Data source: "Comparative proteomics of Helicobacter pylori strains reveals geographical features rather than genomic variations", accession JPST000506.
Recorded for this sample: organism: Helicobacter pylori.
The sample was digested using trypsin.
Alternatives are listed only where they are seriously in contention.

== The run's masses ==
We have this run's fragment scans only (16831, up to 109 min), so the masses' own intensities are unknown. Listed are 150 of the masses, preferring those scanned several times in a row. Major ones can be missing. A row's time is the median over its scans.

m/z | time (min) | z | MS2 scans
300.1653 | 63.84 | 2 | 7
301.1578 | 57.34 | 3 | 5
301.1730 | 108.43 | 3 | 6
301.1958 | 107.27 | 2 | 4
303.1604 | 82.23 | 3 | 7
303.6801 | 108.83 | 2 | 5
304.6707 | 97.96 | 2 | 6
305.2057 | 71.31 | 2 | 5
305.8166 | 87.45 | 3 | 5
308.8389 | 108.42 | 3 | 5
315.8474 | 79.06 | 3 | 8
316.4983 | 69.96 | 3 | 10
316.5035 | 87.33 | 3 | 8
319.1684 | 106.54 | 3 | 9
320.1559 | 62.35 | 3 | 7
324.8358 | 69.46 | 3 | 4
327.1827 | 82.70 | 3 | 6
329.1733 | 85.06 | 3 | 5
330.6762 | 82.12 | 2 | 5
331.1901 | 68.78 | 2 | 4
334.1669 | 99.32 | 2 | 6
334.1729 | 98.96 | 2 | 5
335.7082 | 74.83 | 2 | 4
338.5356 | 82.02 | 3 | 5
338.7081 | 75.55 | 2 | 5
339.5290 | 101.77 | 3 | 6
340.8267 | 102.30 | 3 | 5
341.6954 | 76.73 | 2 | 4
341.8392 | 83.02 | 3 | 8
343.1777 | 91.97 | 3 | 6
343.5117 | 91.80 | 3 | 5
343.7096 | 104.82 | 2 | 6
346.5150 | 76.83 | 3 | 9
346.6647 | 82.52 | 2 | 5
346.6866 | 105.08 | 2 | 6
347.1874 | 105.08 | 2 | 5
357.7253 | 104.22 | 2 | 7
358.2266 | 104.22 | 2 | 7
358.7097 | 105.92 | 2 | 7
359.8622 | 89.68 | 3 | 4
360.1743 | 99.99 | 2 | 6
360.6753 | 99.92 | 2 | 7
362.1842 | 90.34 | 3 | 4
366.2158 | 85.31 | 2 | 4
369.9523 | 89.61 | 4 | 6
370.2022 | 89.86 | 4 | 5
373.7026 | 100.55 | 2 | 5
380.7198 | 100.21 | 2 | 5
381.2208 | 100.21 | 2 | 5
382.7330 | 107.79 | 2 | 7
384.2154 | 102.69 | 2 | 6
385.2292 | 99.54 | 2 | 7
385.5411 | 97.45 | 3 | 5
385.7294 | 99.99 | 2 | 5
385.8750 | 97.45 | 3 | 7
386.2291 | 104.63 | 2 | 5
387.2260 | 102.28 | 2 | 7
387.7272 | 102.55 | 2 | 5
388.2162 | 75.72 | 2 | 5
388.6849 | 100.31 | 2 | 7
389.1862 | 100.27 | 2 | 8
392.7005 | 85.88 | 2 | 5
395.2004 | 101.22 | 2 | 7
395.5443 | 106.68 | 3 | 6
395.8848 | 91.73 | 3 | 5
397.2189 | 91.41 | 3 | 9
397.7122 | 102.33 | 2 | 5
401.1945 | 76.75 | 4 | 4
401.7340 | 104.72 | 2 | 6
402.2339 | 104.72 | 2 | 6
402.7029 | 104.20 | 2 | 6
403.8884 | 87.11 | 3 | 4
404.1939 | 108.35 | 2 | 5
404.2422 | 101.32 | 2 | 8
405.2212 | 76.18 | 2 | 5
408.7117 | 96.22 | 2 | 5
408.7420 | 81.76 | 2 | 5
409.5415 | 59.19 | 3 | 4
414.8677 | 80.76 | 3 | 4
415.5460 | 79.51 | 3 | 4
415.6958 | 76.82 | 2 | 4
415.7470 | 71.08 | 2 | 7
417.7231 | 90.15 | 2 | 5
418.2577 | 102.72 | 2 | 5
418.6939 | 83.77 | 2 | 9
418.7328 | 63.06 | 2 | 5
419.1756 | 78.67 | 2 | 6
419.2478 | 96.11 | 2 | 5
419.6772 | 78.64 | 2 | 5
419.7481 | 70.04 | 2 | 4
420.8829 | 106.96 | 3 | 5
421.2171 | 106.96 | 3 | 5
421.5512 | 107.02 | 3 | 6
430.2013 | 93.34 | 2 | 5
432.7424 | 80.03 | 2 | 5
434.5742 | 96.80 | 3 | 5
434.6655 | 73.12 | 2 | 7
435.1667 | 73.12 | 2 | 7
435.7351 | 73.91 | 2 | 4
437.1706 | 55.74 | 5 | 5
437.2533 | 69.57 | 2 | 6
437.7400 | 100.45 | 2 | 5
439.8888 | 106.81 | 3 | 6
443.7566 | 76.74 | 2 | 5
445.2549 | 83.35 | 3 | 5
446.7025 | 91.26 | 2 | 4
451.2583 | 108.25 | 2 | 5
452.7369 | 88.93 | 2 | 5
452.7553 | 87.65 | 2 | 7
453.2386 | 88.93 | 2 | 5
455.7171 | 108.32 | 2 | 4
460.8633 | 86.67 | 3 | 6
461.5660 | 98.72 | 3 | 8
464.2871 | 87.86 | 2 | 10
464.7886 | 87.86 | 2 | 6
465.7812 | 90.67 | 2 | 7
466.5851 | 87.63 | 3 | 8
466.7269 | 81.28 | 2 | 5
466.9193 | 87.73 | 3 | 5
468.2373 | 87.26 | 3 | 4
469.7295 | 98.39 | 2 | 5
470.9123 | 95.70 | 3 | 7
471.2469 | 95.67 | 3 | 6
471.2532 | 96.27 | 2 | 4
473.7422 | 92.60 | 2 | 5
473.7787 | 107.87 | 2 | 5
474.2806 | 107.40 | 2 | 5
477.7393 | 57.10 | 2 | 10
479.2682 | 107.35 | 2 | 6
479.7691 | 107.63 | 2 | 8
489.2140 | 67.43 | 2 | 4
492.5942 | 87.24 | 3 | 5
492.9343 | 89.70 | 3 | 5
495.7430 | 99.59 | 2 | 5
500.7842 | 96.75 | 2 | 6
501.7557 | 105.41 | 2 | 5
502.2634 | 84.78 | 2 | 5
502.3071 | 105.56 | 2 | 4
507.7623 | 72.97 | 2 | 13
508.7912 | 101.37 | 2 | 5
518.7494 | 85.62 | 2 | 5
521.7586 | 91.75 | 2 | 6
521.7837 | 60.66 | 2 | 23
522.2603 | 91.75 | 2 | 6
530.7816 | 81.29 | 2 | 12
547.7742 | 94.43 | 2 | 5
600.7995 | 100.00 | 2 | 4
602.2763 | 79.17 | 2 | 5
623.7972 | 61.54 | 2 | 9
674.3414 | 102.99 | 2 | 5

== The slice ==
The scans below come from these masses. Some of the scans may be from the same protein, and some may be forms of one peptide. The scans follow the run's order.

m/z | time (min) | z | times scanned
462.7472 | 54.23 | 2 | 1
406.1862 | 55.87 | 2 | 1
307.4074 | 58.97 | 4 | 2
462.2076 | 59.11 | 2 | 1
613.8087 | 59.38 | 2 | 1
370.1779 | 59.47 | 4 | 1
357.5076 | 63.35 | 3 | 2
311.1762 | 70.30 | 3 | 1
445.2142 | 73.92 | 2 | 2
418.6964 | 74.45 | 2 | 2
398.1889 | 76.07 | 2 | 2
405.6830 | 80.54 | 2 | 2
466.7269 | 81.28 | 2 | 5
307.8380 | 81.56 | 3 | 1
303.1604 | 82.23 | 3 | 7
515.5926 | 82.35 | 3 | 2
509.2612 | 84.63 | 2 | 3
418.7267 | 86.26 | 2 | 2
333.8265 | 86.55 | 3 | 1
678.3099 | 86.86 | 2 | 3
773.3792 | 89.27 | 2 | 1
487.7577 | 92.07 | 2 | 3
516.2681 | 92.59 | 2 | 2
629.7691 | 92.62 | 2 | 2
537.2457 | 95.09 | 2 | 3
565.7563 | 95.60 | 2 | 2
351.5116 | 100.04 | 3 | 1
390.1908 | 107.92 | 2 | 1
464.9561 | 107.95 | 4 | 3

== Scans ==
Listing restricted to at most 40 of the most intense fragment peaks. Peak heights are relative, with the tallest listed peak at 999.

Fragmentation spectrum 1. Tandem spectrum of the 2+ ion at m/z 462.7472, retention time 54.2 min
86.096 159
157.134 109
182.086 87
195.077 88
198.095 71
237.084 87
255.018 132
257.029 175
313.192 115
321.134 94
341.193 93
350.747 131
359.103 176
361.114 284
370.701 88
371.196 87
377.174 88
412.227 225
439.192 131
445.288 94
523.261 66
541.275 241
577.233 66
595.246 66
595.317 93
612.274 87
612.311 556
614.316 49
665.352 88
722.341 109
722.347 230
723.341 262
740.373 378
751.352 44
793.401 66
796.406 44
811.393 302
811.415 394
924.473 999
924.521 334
Fragment ions:
m/z 86.096: imm. L/I
m/z 157.134: a2
m/z 313.192: b3
m/z 341.193: y3
m/z 412.227: y4
m/z 523.261: y5-H2O
m/z 541.275: y5
m/z 612.311: y6
m/z 722.347: y7-H2O
m/z 723.341: y7-NH3
m/z 740.373: y7
m/z 793.401: y8-H2O
m/z 811.415: y8
Possible sequences:
  LAQAEAGHK, 99%
Source protein: 36 kDa antigen (HP_1488, P94851) (or a close relative)

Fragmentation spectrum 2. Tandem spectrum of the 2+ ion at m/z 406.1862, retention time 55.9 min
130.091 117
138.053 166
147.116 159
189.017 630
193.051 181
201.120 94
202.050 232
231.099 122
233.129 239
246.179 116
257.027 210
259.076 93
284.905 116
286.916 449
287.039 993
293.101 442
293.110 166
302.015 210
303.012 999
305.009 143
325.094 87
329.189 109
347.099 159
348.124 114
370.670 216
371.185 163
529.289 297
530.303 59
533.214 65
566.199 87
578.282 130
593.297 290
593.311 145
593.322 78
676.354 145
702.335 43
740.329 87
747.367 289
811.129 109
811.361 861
Fragment ions:
m/z 246.179: y2
m/z 370.670: y6++
m/z 566.199: b5
m/z 593.297: y5
m/z 740.329: y6
Possible sequences:
  AM(+15.99)M(+15.99)EAVK, 90%
Source protein: Putative peptidyl-prolyl cis-trans isomerase jhp_0161 (jhp_0161, Q9ZMQ7) (or a close relative)

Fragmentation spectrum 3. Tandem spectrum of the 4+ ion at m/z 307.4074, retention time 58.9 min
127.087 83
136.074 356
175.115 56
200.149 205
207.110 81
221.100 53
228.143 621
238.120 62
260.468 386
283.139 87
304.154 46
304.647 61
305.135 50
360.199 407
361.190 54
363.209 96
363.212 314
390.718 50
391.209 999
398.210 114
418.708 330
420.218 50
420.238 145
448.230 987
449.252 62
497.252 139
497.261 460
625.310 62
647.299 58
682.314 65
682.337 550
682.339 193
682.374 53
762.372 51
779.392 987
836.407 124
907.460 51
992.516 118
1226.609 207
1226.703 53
Fragment ions:
m/z 136.074: imm. Y
m/z 200.149: a2
m/z 228.143: b2
m/z 260.468: y7+++
m/z 283.139: internal-PGQ
m/z 304.647: y5-NH3++
m/z 360.199: y3
m/z 363.212: a3
m/z 391.209: b3
m/z 418.708: y8++
m/z 448.230: b4
m/z 497.261: y4
m/z 625.310: y5
m/z 682.337: y6
m/z 762.372: y7-NH3
m/z 779.392: y7
m/z 836.407: y8
m/z 1226.609: p
Possible sequences:
  RAYGPGQHGQR, 99%
Source protein: Small ribosomal subunit protein uS4 (rpsD, Q9ZJT4)

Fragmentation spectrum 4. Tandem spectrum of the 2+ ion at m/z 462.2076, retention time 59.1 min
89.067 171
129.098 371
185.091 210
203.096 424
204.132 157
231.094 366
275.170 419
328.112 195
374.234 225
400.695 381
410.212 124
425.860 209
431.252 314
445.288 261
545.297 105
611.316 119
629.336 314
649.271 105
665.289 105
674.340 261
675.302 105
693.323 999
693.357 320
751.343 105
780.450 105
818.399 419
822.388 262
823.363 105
Fragment ions:
m/z 204.132: y2
m/z 231.094: b2
m/z 275.170: y3
m/z 328.112: b3-H2O
m/z 374.234: y4
m/z 431.252: y5
m/z 675.302: y7-H2O
m/z 693.323: y7
Possible sequences:
  TEDM(+15.99)GVAGK, 99%
Source protein: Band 7 domain-containing protein (BIZ48_00650, A0A024C3S1)

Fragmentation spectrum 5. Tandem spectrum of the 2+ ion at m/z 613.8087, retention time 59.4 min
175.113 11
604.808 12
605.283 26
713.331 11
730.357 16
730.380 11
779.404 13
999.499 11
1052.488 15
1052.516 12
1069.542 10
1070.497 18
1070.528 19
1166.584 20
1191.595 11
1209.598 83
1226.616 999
Fragment ions:
m/z 604.808: p-H2O++
m/z 713.331: b7-NH3
m/z 730.357: b7
m/z 779.404: y7
m/z 1052.516: b10
m/z 1070.528: y10
m/z 1226.616: p
Possible sequences:
  RAYGPGQHGQR, 90%
Source protein: Small ribosomal subunit protein uS4 (rpsD, Q9ZJT4)

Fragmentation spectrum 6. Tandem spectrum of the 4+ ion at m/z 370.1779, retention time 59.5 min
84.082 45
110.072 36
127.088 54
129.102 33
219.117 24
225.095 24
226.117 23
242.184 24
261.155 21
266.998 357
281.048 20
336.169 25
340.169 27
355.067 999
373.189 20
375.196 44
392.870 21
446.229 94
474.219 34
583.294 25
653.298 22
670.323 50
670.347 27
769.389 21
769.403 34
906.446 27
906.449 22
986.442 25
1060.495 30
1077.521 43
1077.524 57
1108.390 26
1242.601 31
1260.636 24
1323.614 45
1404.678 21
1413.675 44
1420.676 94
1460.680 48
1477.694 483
Fragment ions:
m/z 110.072: imm. H
m/z 127.088: a2
m/z 129.102: y1-H2O
m/z 261.155: y2
m/z 375.196: y3
m/z 392.870: y11+++
m/z 446.229: y4
m/z 474.219: y13+++
m/z 583.294: y5
m/z 653.298: y6-NH3
m/z 670.323: y6
m/z 769.389: y7
m/z 906.449: y8
m/z 1060.495: y10-NH3
m/z 1077.521: y10
m/z 1323.614: y12
m/z 1420.676: y13
m/z 1477.694: p
Possible sequences:
  GPM(+15.99)VGNHVSHANNK, 99%
Source protein: a variant or close relative of Large ribosomal subunit protein bL28 (rpmB, P66142)

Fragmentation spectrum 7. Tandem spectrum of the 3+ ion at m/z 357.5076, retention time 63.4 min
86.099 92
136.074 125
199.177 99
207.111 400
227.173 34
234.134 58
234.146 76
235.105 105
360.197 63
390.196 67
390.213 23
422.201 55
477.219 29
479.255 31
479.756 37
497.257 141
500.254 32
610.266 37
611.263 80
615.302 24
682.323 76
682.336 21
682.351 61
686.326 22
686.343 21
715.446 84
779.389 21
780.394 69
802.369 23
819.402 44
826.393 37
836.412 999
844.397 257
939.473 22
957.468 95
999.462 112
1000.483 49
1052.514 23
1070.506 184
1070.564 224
Compared with scan 3, the neutral mass is about 156.10 Da lighter. Shared peaks include that scan's y3, y4, y6, y7 and y8. Moved by the same mass: scan 3's b3 to 235.105 (b2 here).
Fragment ions:
m/z 136.074: imm. Y
m/z 207.111: a2
m/z 235.105: b2
m/z 360.197: y3
m/z 390.196: y7++
m/z 477.219: internal-PGQHG
m/z 497.257: y4
m/z 682.336: y6
m/z 779.389: y7
m/z 836.412: y8
m/z 999.462: y9
m/z 1070.506: p
Possible sequences:
  AYGPGQHGQR, 99%
Source protein: Small ribosomal subunit protein uS4 (rpsD, Q9ZJT4)

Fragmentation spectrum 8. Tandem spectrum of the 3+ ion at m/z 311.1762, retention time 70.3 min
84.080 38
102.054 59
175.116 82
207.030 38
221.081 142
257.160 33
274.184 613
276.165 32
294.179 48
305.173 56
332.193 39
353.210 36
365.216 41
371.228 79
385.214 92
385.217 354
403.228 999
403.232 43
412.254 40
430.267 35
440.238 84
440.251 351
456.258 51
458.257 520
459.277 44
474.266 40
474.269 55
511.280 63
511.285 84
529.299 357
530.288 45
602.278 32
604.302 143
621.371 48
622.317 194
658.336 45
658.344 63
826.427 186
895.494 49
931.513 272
Fragment ions:
m/z 84.080: imm. K-NH3
m/z 102.054: imm. E
m/z 175.116: y1
m/z 257.160: y2-NH3
m/z 274.184: y2
m/z 305.173: p-H2O+++
m/z 371.228: b3
m/z 385.217: y3-H2O
m/z 403.228: y3
m/z 430.267: a4
m/z 440.251: b4-H2O
m/z 456.258: y4-H2O
m/z 458.257: b4
m/z 474.266: y4
m/z 511.285: b5-H2O
m/z 529.299: b5
m/z 658.344: b6
m/z 931.513: p
Possible sequences:
  KIESAEVR, 99%
Source protein: Probable ATP-binding protein YbiT (HK440_03320, A0AAE7AQJ0)

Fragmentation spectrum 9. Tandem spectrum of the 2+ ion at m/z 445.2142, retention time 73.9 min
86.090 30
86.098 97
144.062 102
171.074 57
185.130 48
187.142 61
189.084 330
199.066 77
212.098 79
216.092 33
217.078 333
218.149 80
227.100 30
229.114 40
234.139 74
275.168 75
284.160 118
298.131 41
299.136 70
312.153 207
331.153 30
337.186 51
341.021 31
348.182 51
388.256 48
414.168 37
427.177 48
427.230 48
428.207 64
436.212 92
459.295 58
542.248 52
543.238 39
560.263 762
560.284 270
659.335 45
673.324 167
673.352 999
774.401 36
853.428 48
Fragment ions:
m/z 86.098: imm. L/I
m/z 189.084: a2
m/z 217.078: b2
m/z 299.136: internal-PNS
m/z 312.153: b3-H2O
m/z 348.182: y3
m/z 427.177: b4-H2O
m/z 427.230: y4-H2O
m/z 428.207: y4-NH3
m/z 436.212: p-H2O++
m/z 542.248: b5
m/z 543.238: y5-NH3
m/z 560.263: y5
m/z 673.352: y6
m/z 774.401: y7
Possible sequences:
  DTIDPNSK, 90%
Source protein: Putative peptidyl-prolyl cis-trans isomerase jhp_0161 (jhp_0161, Q9ZMQ7) (or a close relative)

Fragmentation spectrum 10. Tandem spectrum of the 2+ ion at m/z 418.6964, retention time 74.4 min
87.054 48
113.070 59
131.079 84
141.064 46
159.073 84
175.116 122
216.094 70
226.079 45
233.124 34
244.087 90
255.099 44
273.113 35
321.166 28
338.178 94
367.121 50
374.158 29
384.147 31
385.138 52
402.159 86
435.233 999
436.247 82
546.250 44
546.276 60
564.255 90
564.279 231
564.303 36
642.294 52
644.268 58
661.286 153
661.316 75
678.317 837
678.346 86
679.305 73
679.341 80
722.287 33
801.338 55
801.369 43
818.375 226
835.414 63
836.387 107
Fragment ions:
m/z 87.054: imm. N
m/z 131.079: a2
m/z 141.064: b2-H2O
m/z 159.073: b2
m/z 175.116: y1
m/z 216.094: internal-TN
m/z 273.113: b3
m/z 338.178: y2
m/z 384.147: b4-H2O
m/z 385.138: b4-NH3
m/z 402.159: b4
m/z 435.233: y3
m/z 546.276: y4-H2O
m/z 564.279: y4
m/z 644.268: b6-H2O
m/z 661.286: y5-NH3
m/z 678.317: y5
m/z 836.387: p
Possible sequences:
  GTNEPYR, 99%
Source protein: tRNA uridine 5-carboxymethylaminomethyl modification enzyme MnmG (mnmG, A0A7K1NYV0)

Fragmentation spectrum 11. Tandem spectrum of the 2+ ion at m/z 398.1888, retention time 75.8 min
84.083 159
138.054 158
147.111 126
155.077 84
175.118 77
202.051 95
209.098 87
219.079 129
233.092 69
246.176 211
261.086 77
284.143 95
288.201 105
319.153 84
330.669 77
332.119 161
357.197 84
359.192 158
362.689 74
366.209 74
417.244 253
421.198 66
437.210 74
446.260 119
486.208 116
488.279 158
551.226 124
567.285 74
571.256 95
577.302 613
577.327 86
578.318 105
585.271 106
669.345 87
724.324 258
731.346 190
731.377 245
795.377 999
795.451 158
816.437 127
Against scan 2, the neutral mass is about 15.99 Da lighter. Shared peaks include scan 2's y2. Moved by the same mass: that scan's y5 to 577.302, y6 to 724.324.
Fragment ions:
m/z 147.111: y1
m/z 219.079: b2
m/z 246.176: y2
m/z 446.260: y4
m/z 577.302: y5
m/z 724.324: y6
Possible sequences:
  AM(+15.99)MEAVK, 99%
Source protein: Putative peptidyl-prolyl cis-trans isomerase jhp_0161 (jhp_0161, Q9ZMQ7) (or a close relative)

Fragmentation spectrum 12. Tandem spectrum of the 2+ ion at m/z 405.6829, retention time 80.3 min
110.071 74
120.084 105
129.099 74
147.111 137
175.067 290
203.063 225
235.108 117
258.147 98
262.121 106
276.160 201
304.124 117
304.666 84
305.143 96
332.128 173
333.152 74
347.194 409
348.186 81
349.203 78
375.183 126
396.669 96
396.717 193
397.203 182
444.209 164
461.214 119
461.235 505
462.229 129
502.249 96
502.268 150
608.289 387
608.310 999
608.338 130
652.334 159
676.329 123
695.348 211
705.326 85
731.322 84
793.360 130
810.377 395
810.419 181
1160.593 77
Fragment ions:
m/z 120.084: imm. F
m/z 147.111: y1
m/z 203.063: b2
m/z 235.108: internal-SF
m/z 258.147: y2-H2O
m/z 262.121: internal-FN
m/z 276.160: y2
m/z 332.128: b3-H2O
m/z 347.194: y3
m/z 444.209: y4-NH3
m/z 461.235: y4
m/z 608.310: y5
m/z 695.348: y6
Possible sequences:
  DSFNAEK, 99%
Source protein: a variant or close relative of tRNA uridine 5-carboxymethylaminomethyl modification enzyme MnmG (mnmG, A0A7K1NYV0)

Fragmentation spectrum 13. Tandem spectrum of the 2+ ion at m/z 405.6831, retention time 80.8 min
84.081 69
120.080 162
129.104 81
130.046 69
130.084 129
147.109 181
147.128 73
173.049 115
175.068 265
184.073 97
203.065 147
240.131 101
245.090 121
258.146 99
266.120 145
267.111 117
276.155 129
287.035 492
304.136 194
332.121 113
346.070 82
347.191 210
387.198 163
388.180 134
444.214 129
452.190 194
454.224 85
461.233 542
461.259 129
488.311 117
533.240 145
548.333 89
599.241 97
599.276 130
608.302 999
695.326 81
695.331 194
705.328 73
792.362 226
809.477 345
The same precursor as scan 12. The peaks in common include scan 12's b2, y2, y3, y4, y5 and y6.
Fragment ions:
m/z 84.081: imm. K-NH3
m/z 120.080: imm. F
m/z 130.084: y1-NH3
m/z 175.068: a2
m/z 203.065: b2
m/z 258.146: y2-H2O
m/z 276.155: y2
m/z 332.121: b3-H2O
m/z 347.191: y3
m/z 461.233: y4
m/z 608.302: y5
m/z 695.331: y6
Possible sequences:
  DSFNAEK, 99%
Source protein: a variant or close relative of tRNA uridine 5-carboxymethylaminomethyl modification enzyme MnmG (mnmG, A0A7K1NYV0)

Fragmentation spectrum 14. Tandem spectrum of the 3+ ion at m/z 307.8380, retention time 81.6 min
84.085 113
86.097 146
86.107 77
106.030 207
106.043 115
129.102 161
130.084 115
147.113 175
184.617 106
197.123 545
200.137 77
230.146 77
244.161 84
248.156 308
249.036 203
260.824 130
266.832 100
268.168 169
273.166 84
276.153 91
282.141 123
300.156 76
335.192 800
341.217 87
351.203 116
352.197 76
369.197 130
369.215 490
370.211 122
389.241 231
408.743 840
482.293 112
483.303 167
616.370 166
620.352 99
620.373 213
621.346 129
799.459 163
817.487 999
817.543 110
Fragment ions: -
Possible sequences: no peptide assigned

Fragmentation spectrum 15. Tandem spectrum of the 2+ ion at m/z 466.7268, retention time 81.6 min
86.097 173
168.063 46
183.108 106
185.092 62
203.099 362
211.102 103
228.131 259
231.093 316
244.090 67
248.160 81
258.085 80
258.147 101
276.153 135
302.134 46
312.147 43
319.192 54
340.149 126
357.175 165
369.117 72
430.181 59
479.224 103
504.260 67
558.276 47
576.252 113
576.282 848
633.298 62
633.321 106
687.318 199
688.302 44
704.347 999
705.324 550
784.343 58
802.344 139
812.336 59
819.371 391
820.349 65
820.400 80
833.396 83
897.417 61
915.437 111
Fragment ions:
m/z 86.097: imm. L/I
m/z 228.131: b2
m/z 244.090: internal-NE
m/z 248.160: y2
m/z 319.192: y3
m/z 340.149: b3-NH3
m/z 357.175: b3
m/z 479.224: y4
m/z 558.276: y5-H2O
m/z 576.282: y5
m/z 687.318: y6-H2O
m/z 688.302: y6-NH3
m/z 705.324: y6
m/z 802.344: y7-NH3
m/z 819.371: y7
Possible sequences:
  LNEPC(+57.02)ATK, 99%
Source protein: Outer membrane protein (BIZ48_03215, A0A0K9MUM7)

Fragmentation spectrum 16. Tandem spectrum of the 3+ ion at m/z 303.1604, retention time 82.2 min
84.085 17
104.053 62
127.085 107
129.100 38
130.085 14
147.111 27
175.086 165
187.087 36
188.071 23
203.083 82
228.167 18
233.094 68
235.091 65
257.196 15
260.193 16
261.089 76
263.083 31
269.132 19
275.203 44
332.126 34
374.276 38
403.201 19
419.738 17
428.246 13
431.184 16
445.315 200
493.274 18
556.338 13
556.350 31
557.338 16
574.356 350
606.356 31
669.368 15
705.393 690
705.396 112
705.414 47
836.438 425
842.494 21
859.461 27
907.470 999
Fragment ions:
m/z 104.053: imm. M
m/z 130.085: y1-NH3
m/z 147.111: y1
m/z 203.083: b2
m/z 257.196: y2-H2O
m/z 275.203: y2
m/z 332.126: internal-MEA
m/z 374.276: y3
m/z 445.315: y4
m/z 556.350: y5-H2O
m/z 557.338: y5-NH3
m/z 574.356: y5
m/z 705.396: y6
m/z 836.438: y7
m/z 907.470: p
Possible sequences:
  AMMEAVKK, 99%
Source protein: Putative peptidyl-prolyl cis-trans isomerase jhp_0161 (jhp_0161, Q9ZMQ7) (or a close relative)

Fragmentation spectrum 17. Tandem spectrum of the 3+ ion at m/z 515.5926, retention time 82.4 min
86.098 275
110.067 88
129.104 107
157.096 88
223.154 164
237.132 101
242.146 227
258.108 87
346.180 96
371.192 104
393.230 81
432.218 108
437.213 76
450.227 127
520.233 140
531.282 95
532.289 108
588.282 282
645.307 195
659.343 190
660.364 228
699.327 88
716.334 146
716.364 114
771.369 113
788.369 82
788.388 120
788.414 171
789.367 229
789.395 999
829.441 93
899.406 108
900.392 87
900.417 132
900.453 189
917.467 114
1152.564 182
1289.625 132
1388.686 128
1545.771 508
Fragment ions:
m/z 86.098: imm. L/I
m/z 129.104: a2
m/z 157.096: b2
m/z 346.180: y3
m/z 393.230: b4
m/z 437.213: internal-HIGE
m/z 520.233: y9++
m/z 588.282: y5
m/z 645.307: y11++
m/z 699.327: y6-NH3
m/z 716.334: y6
m/z 829.441: b8
m/z 1152.564: y10
m/z 1289.625: y11
m/z 1388.686: y12
Possible sequences:
  GVVHIGEHQNQNGR, 99%
Source protein: tRNA uridine 5-carboxymethylaminomethyl modification enzyme MnmG (mnmG, A0A7K1NYV0)

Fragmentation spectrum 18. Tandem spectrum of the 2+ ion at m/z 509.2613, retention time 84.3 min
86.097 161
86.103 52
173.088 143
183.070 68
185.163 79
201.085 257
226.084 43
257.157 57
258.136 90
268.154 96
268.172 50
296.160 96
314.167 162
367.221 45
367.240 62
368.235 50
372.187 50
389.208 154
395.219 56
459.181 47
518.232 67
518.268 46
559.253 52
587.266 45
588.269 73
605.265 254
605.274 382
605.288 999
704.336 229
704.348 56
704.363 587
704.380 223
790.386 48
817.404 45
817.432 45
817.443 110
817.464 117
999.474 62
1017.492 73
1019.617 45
Fragment ions:
m/z 86.097: imm. L/I
m/z 173.088: a2
m/z 201.085: b2
m/z 257.157: y2-H2O
m/z 296.160: b3-H2O
m/z 314.167: b3
m/z 372.187: y3-NH3
m/z 389.208: y3
m/z 395.219: b4-H2O
m/z 459.181: internal-SENQ
m/z 587.266: y5-H2O
m/z 588.269: y5-NH3
m/z 605.288: y5
m/z 704.363: y6
m/z 817.443: y7
Possible sequences:
  EAIVSENQK, 98%
Source protein: Translational regulator CsrA (csrA, O25983)

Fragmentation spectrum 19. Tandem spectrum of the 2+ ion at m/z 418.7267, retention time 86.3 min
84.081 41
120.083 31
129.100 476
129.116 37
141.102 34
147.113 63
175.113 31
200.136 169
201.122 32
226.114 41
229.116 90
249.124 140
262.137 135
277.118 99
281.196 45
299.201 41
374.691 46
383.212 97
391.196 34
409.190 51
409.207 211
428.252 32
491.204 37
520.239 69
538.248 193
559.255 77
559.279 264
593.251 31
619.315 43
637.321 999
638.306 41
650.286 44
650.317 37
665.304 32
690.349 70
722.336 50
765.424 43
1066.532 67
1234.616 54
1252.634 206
Fragment ions:
m/z 84.081: imm. K-NH3
m/z 120.083: imm. F
m/z 147.113: y1
m/z 200.136: b2
m/z 249.124: internal-EF-CO
m/z 262.137: y2
m/z 277.118: internal-EF
m/z 281.196: b3-H2O
m/z 374.691: y6-NH3++
m/z 383.212: y6++
m/z 391.196: y3-H2O
m/z 409.207: y3
m/z 428.252: b4
m/z 520.239: y4-H2O
m/z 538.248: y4
m/z 619.315: y5-H2O
m/z 637.321: y5
m/z 690.349: b6
m/z 765.424: y6
Possible sequences:
  AKVEFDK, 99%
Source protein: Tetratricopeptide repeat protein (B0X64_03380, A0A2A6UWK5)

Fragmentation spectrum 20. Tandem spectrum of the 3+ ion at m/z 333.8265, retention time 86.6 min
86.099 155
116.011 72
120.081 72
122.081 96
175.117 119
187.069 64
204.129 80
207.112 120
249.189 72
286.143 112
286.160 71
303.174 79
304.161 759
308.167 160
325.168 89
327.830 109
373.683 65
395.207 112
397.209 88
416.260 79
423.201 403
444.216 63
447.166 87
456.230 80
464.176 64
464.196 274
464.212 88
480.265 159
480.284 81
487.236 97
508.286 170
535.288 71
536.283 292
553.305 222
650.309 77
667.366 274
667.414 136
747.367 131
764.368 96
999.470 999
Fragment ions:
m/z 86.099: imm. L/I
m/z 175.117: y1
m/z 304.161: y2
m/z 308.167: b2
m/z 327.830: p-H2O+++
m/z 395.207: a3
m/z 423.201: b3
m/z 447.166: y3-NH3
m/z 464.196: y3
m/z 508.286: a4
m/z 536.283: b4
m/z 999.470: p
Possible sequences:
  (+57.02)-IHDLC(+57.02)ER, 50%
  IH(+57.02)DLC(+57.02)ER, 25%
Source protein: Ni/Fe hydrogenase (BIZ48_03020, A0A1Q9J9Y9), if the peptide is right

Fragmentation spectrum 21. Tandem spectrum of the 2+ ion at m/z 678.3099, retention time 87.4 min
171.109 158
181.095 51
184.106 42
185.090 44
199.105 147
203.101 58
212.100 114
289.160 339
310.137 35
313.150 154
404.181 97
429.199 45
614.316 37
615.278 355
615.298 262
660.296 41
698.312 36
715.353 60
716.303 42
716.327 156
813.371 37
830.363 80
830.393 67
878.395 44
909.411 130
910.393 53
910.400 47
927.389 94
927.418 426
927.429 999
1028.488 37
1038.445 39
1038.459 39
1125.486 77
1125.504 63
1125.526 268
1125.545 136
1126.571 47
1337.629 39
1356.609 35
Fragment ions:
m/z 181.095: internal-TP-H2O
m/z 184.106: internal-PN-CO
m/z 199.105: internal-TP
m/z 203.101: a2
m/z 212.100: internal-PN
m/z 289.160: y3
m/z 310.137: b3-H2O
m/z 313.150: internal-TPN
m/z 404.181: y4
m/z 429.199: b4
m/z 615.278: y6
m/z 698.312: y7-H2O
m/z 716.327: y7
m/z 830.363: y8
m/z 909.411: y9-H2O
m/z 910.400: y9-NH3
m/z 927.429: y9
m/z 1028.488: y10
m/z 1125.526: y11
Possible sequences:
  ETPTPNTPNDGGR, 99%
Source protein: Band 7 domain-containing protein (BIZ48_00650, A0A024C3S1) (or a close relative)

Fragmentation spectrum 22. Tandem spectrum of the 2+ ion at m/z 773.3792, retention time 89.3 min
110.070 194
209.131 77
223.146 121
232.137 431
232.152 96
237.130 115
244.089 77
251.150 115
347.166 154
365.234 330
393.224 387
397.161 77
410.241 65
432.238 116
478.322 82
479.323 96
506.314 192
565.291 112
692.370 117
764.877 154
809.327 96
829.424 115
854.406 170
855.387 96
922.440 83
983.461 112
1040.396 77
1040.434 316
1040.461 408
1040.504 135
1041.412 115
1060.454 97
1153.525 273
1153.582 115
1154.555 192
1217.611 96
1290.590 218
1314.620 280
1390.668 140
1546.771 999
Against scan 17, the neutral mass is about 0.99 Da heavier. Recurring here: that scan's b4 and b8. Moved by the same mass: that scan's y3 to 347.166, y11 to 1290.590.
Fragment ions:
m/z 110.070: imm. H
m/z 232.137: y2
m/z 251.150: internal-HI
m/z 347.166: y3
m/z 393.224: b4
m/z 506.314: b5
m/z 692.370: b7
m/z 764.877: p-NH3++
m/z 829.424: b8
m/z 1040.461: y9
m/z 1153.525: y10
m/z 1290.590: y11
m/z 1314.620: b12
Possible sequences:
  GVVHIGEHQNQN(+0.98)GR, 99%
Source protein: tRNA uridine 5-carboxymethylaminomethyl modification enzyme MnmG (mnmG, A0A7K1NYV0)

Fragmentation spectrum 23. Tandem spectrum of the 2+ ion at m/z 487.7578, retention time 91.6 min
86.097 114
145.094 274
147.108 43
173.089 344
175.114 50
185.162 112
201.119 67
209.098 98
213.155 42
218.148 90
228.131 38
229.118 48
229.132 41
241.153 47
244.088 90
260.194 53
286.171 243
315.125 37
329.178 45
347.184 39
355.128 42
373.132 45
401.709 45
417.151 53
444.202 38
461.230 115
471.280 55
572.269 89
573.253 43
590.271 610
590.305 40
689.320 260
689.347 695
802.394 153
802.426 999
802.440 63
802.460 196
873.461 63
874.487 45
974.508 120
Fragment ions:
m/z 86.097: imm. L/I
m/z 145.094: a2
m/z 173.089: b2
m/z 201.119: y2-NH3
m/z 218.148: y2
m/z 229.118: internal-VE
m/z 286.171: b3
m/z 315.125: internal-NEA
m/z 329.178: y3-H2O
m/z 347.184: y3
m/z 373.132: internal-ENE
m/z 401.709: y7++
m/z 444.202: y4-NH3
m/z 461.230: y4
m/z 572.269: y5-H2O
m/z 573.253: y5-NH3
m/z 590.271: y5
m/z 689.347: y6
m/z 802.426: y7
m/z 873.461: y8
m/z 974.508: p
Possible sequences:
  TALVENEAK, 99%
Source protein: Putative peptidyl-prolyl cis-trans isomerase jhp_0161 (jhp_0161, Q9ZMQ7) (or a close relative)

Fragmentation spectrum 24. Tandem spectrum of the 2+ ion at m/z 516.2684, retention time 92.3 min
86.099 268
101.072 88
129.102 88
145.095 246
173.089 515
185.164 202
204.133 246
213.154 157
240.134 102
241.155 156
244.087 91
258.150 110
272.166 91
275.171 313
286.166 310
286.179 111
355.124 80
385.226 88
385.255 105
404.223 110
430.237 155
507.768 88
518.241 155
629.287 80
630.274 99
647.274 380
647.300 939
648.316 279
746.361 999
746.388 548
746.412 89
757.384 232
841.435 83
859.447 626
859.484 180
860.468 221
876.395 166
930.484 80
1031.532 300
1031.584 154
Fragment ions: -
Possible sequences: not identified

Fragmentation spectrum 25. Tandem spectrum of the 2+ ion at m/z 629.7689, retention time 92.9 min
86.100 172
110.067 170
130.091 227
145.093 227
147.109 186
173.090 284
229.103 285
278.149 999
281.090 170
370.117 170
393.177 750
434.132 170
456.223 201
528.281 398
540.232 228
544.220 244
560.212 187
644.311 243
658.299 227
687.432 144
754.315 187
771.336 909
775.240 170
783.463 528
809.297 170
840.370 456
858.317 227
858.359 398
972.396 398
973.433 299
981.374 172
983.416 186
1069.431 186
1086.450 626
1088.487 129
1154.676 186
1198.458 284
Fragment ions:
m/z 145.093: a2
m/z 147.109: y1
m/z 173.090: b2
m/z 278.149: y2
m/z 393.177: y3
m/z 754.315: y6-NH3
m/z 771.336: y6
m/z 840.370: y7-H2O
m/z 858.359: y7
m/z 972.396: y8
m/z 981.374: b9
m/z 1069.431: y9-NH3
m/z 1086.450: y9
Possible sequences:
  ATNNSNTYDMK, 99%
Source protein: 36 kDa antigen (HP_1488, P94851) (or a close relative)

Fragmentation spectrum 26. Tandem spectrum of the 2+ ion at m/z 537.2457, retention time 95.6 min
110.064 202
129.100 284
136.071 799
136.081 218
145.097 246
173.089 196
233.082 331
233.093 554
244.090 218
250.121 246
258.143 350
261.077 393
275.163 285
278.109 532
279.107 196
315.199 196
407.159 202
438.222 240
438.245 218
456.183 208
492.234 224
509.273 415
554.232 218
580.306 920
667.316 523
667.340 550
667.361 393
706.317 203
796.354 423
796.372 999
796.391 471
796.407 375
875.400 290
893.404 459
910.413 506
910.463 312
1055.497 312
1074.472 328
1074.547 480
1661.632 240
Fragment ions:
m/z 129.100: y1-H2O
m/z 250.121: a2
m/z 258.143: y2-NH3
m/z 278.109: b2
m/z 407.159: b3
m/z 509.273: y4
m/z 580.306: y5
m/z 667.340: y6
m/z 796.391: y7
m/z 893.404: y8-NH3
m/z 910.413: y8
Possible sequences:
  YNESAAYQK, 99%
Source protein: 36 kDa antigen (HP_1488, P94851) (or a close relative)

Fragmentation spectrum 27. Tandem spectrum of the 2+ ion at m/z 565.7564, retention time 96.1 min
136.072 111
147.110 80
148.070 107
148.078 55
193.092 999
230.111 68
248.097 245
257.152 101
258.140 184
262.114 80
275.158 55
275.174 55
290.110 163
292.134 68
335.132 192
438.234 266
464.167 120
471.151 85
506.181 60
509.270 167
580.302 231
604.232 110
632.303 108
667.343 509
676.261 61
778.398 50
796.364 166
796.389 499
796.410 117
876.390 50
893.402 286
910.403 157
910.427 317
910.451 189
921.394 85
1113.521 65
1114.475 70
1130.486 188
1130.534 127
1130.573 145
Compared with scan 26, the neutral mass is about 57.02 Da heavier. Recurring here: that scan's y4, y5, y6, y7 and y8. Moved by the same mass: scan 26's b2 to 335.132.
Fragment ions:
m/z 147.110: y1
m/z 230.111: internal-SAA
m/z 258.140: y2-NH3
m/z 275.174: y2
m/z 335.132: b2
m/z 438.234: y3
m/z 509.270: y4
m/z 580.302: y5
m/z 604.232: b5-H2O
m/z 667.343: y6
m/z 676.261: b6-NH3
m/z 796.389: y7
m/z 893.402: y8-NH3
m/z 910.427: y8
Possible sequences:
  (+57.02)-YNESAAYQK, 90%
Source protein: 36 kDa antigen (HP_1488, P94851) (or a close relative)

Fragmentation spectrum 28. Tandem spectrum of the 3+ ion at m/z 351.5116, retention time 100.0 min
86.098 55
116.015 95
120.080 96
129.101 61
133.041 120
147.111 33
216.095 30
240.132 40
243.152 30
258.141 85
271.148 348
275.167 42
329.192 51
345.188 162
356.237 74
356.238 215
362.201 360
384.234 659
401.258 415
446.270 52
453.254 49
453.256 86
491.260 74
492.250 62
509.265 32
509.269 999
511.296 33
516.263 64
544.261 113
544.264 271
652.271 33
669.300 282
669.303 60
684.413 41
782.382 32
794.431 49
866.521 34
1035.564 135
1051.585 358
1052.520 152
Fragment ions:
m/z 86.098: imm. L/I
m/z 120.080: imm. F
m/z 129.101: y1-H2O
m/z 133.041: imm. C(cam)
m/z 147.111: y1
m/z 216.095: internal-SQ
m/z 243.152: a2
m/z 258.141: y2-NH3
m/z 271.148: b2
m/z 275.167: y2
m/z 356.238: a3
m/z 362.201: y3
m/z 384.234: b3
m/z 491.260: y4-H2O
m/z 509.269: y4
m/z 544.264: b4
m/z 652.271: y5-NH3
m/z 669.303: y5
m/z 782.382: y6
m/z 1052.520: p
Possible sequences:
  RNIC(+57.02)FSQK, 99%
Source protein: Lipoprotein (HG562_02740, A0AAE7TS54)

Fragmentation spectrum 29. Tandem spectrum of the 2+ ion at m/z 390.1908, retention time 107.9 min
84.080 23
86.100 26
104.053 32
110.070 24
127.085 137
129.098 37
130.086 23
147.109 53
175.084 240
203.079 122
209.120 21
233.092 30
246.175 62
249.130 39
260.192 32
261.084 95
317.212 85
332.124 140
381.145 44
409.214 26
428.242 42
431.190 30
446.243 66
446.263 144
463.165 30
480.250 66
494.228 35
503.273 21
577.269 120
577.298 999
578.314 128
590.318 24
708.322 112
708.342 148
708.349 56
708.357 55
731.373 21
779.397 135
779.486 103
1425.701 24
Relative to scan 11, the neutral mass is about 16.00 Da lighter. Shared peaks include that scan's y4 and y5. Moved by the same mass: that scan's y6 to 708.342.
Fragment ions:
m/z 84.080: imm. K-NH3
m/z 104.053: imm. M
m/z 130.086: y1-NH3
m/z 428.242: y4-H2O
m/z 446.263: y4
m/z 463.165: b4
m/z 577.298: y5
m/z 708.342: y6
Possible sequences:
  AMMEAVK, 99%
Source protein: Putative peptidyl-prolyl cis-trans isomerase jhp_0161 (jhp_0161, Q9ZMQ7) (or a close relative)

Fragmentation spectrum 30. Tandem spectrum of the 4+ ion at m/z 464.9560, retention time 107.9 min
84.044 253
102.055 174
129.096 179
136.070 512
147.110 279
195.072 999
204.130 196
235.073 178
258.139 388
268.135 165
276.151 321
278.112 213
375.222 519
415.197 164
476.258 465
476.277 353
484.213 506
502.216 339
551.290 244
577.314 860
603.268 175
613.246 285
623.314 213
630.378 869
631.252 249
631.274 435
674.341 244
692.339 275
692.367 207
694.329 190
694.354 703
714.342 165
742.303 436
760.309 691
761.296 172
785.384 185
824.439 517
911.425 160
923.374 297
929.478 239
Fragment ions:
m/z 84.044: imm. E-H2O
m/z 102.055: a1
m/z 147.110: y1
m/z 276.151: y2
m/z 278.112: internal-YN
m/z 375.222: y3
m/z 415.197: b3
m/z 476.277: y4
m/z 484.213: b4-H2O
m/z 502.216: b4
m/z 577.314: y5
m/z 603.268: a5
m/z 613.246: b5-H2O
m/z 631.274: b5
m/z 674.341: y6-H2O
m/z 692.339: y6
m/z 742.303: b6-H2O
m/z 760.309: b6
m/z 923.374: b7
Possible sequences:
  ERESEEYNQDTTVEK, 99%
Source protein: Penicillin-binding protein activator LpoB (lpoB, A0AB37UYN0)

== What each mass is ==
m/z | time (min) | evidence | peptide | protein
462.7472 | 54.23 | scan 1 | LAQAEAGHK | HP_1488 (or a close relative)
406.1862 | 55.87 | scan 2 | AM(+15.99)M(+15.99)EAVK | jhp_0161 (or a close relative)
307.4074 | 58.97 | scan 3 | RAYGPGQHGQR | rpsD
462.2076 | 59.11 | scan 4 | TEDM(+15.99)GVAGK | Band 7 domain-containing protein (A0A024C3S1)
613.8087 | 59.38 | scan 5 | RAYGPGQHGQR | rpsD
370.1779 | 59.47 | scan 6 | GPM(+15.99)VGNHVSHANNK | a variant or close relative of rpmB
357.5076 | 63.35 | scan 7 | AYGPGQHGQR | rpsD
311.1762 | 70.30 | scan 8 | KIESAEVR | Probable ATP-binding protein YbiT (A0AAE7AQJ0)
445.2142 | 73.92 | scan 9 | DTIDPNSK | jhp_0161 (or a close relative)
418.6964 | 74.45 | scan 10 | GTNEPYR | mnmG
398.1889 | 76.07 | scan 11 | AM(+15.99)MEAVK | jhp_0161 (or a close relative)
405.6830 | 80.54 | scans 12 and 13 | DSFNAEK | a variant or close relative of mnmG
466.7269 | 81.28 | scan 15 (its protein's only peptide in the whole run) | LNEPC(+57.02)ATK | Outer membrane protein (A0A0K9MUM7) (rests on one peptide)
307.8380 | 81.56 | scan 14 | unlabelled | -
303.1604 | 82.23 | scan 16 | AMMEAVKK | jhp_0161 (or a close relative)
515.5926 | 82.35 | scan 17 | GVVHIGEHQNQNGR | mnmG
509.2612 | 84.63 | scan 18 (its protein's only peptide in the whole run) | EAIVSENQK | csrA (rests on one peptide)
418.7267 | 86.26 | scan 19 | AKVEFDK | Tetratricopeptide repeat protein (A0A2A6UWK5)
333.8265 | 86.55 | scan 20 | (+57.02)-IHDLC(+57.02)ER (uncertain) | Ni/Fe hydrogenase (A0A1Q9J9Y9), if the peptide is right
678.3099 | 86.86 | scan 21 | ETPTPNTPNDGGR | Band 7 domain-containing protein (A0A024C3S1) (or a close relative)
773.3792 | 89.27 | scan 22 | GVVHIGEHQNQN(+0.98)GR | mnmG
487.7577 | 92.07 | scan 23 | TALVENEAK | jhp_0161 (or a close relative)
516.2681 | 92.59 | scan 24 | unlabelled | -
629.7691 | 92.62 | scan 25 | ATNNSNTYDMK | HP_1488 (or a close relative)
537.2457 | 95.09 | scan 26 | YNESAAYQK | HP_1488 (or a close relative)
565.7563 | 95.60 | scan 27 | (+57.02)-YNESAAYQK | HP_1488 (or a close relative)
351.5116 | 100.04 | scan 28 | RNIC(+57.02)FSQK | Lipoprotein (A0AAE7TS54)
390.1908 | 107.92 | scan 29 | AMMEAVK | jhp_0161 (or a close relative)
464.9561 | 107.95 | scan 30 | ERESEEYNQDTTVEK | lpoB

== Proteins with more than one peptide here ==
- Scans 1, 25, 26 and 27: 3 peptides of 36 kDa antigen (HP_1488, P94851). These scans cover residues 86-94, 162-170 and 292-302 of its 329 residues. Each could also come from a close relative.
- Scans 2, 9, 11, 16, 23 and 29: 4 peptides of Putative peptidyl-prolyl cis-trans isomerase jhp_0161 (jhp_0161, Q9ZMQ7). These scans cover residues 88-96, 108-115 and 196-203 of its 299 residues. Each could also come from a close relative.
- Scans 3, 5 and 7: 2 peptides of Small ribosomal subunit protein uS4 (rpsD, Q9ZJT4). These scans cover residues 36-46 of its 208 residues.
- Scans 4 and 21: 2 peptides of Band 7 domain-containing protein (BIZ48_00650, A0A024C3S1). These scans cover residues 17-29 and 112-120 of its 362 residues. 1 of the peptides could also come from a close relative.
- Scans 10, 12, 13, 17 and 22: 3 peptides of tRNA uridine 5-carboxymethylaminomethyl modification enzyme MnmG (mnmG, A0A7K1NYV0) or of its close relatives.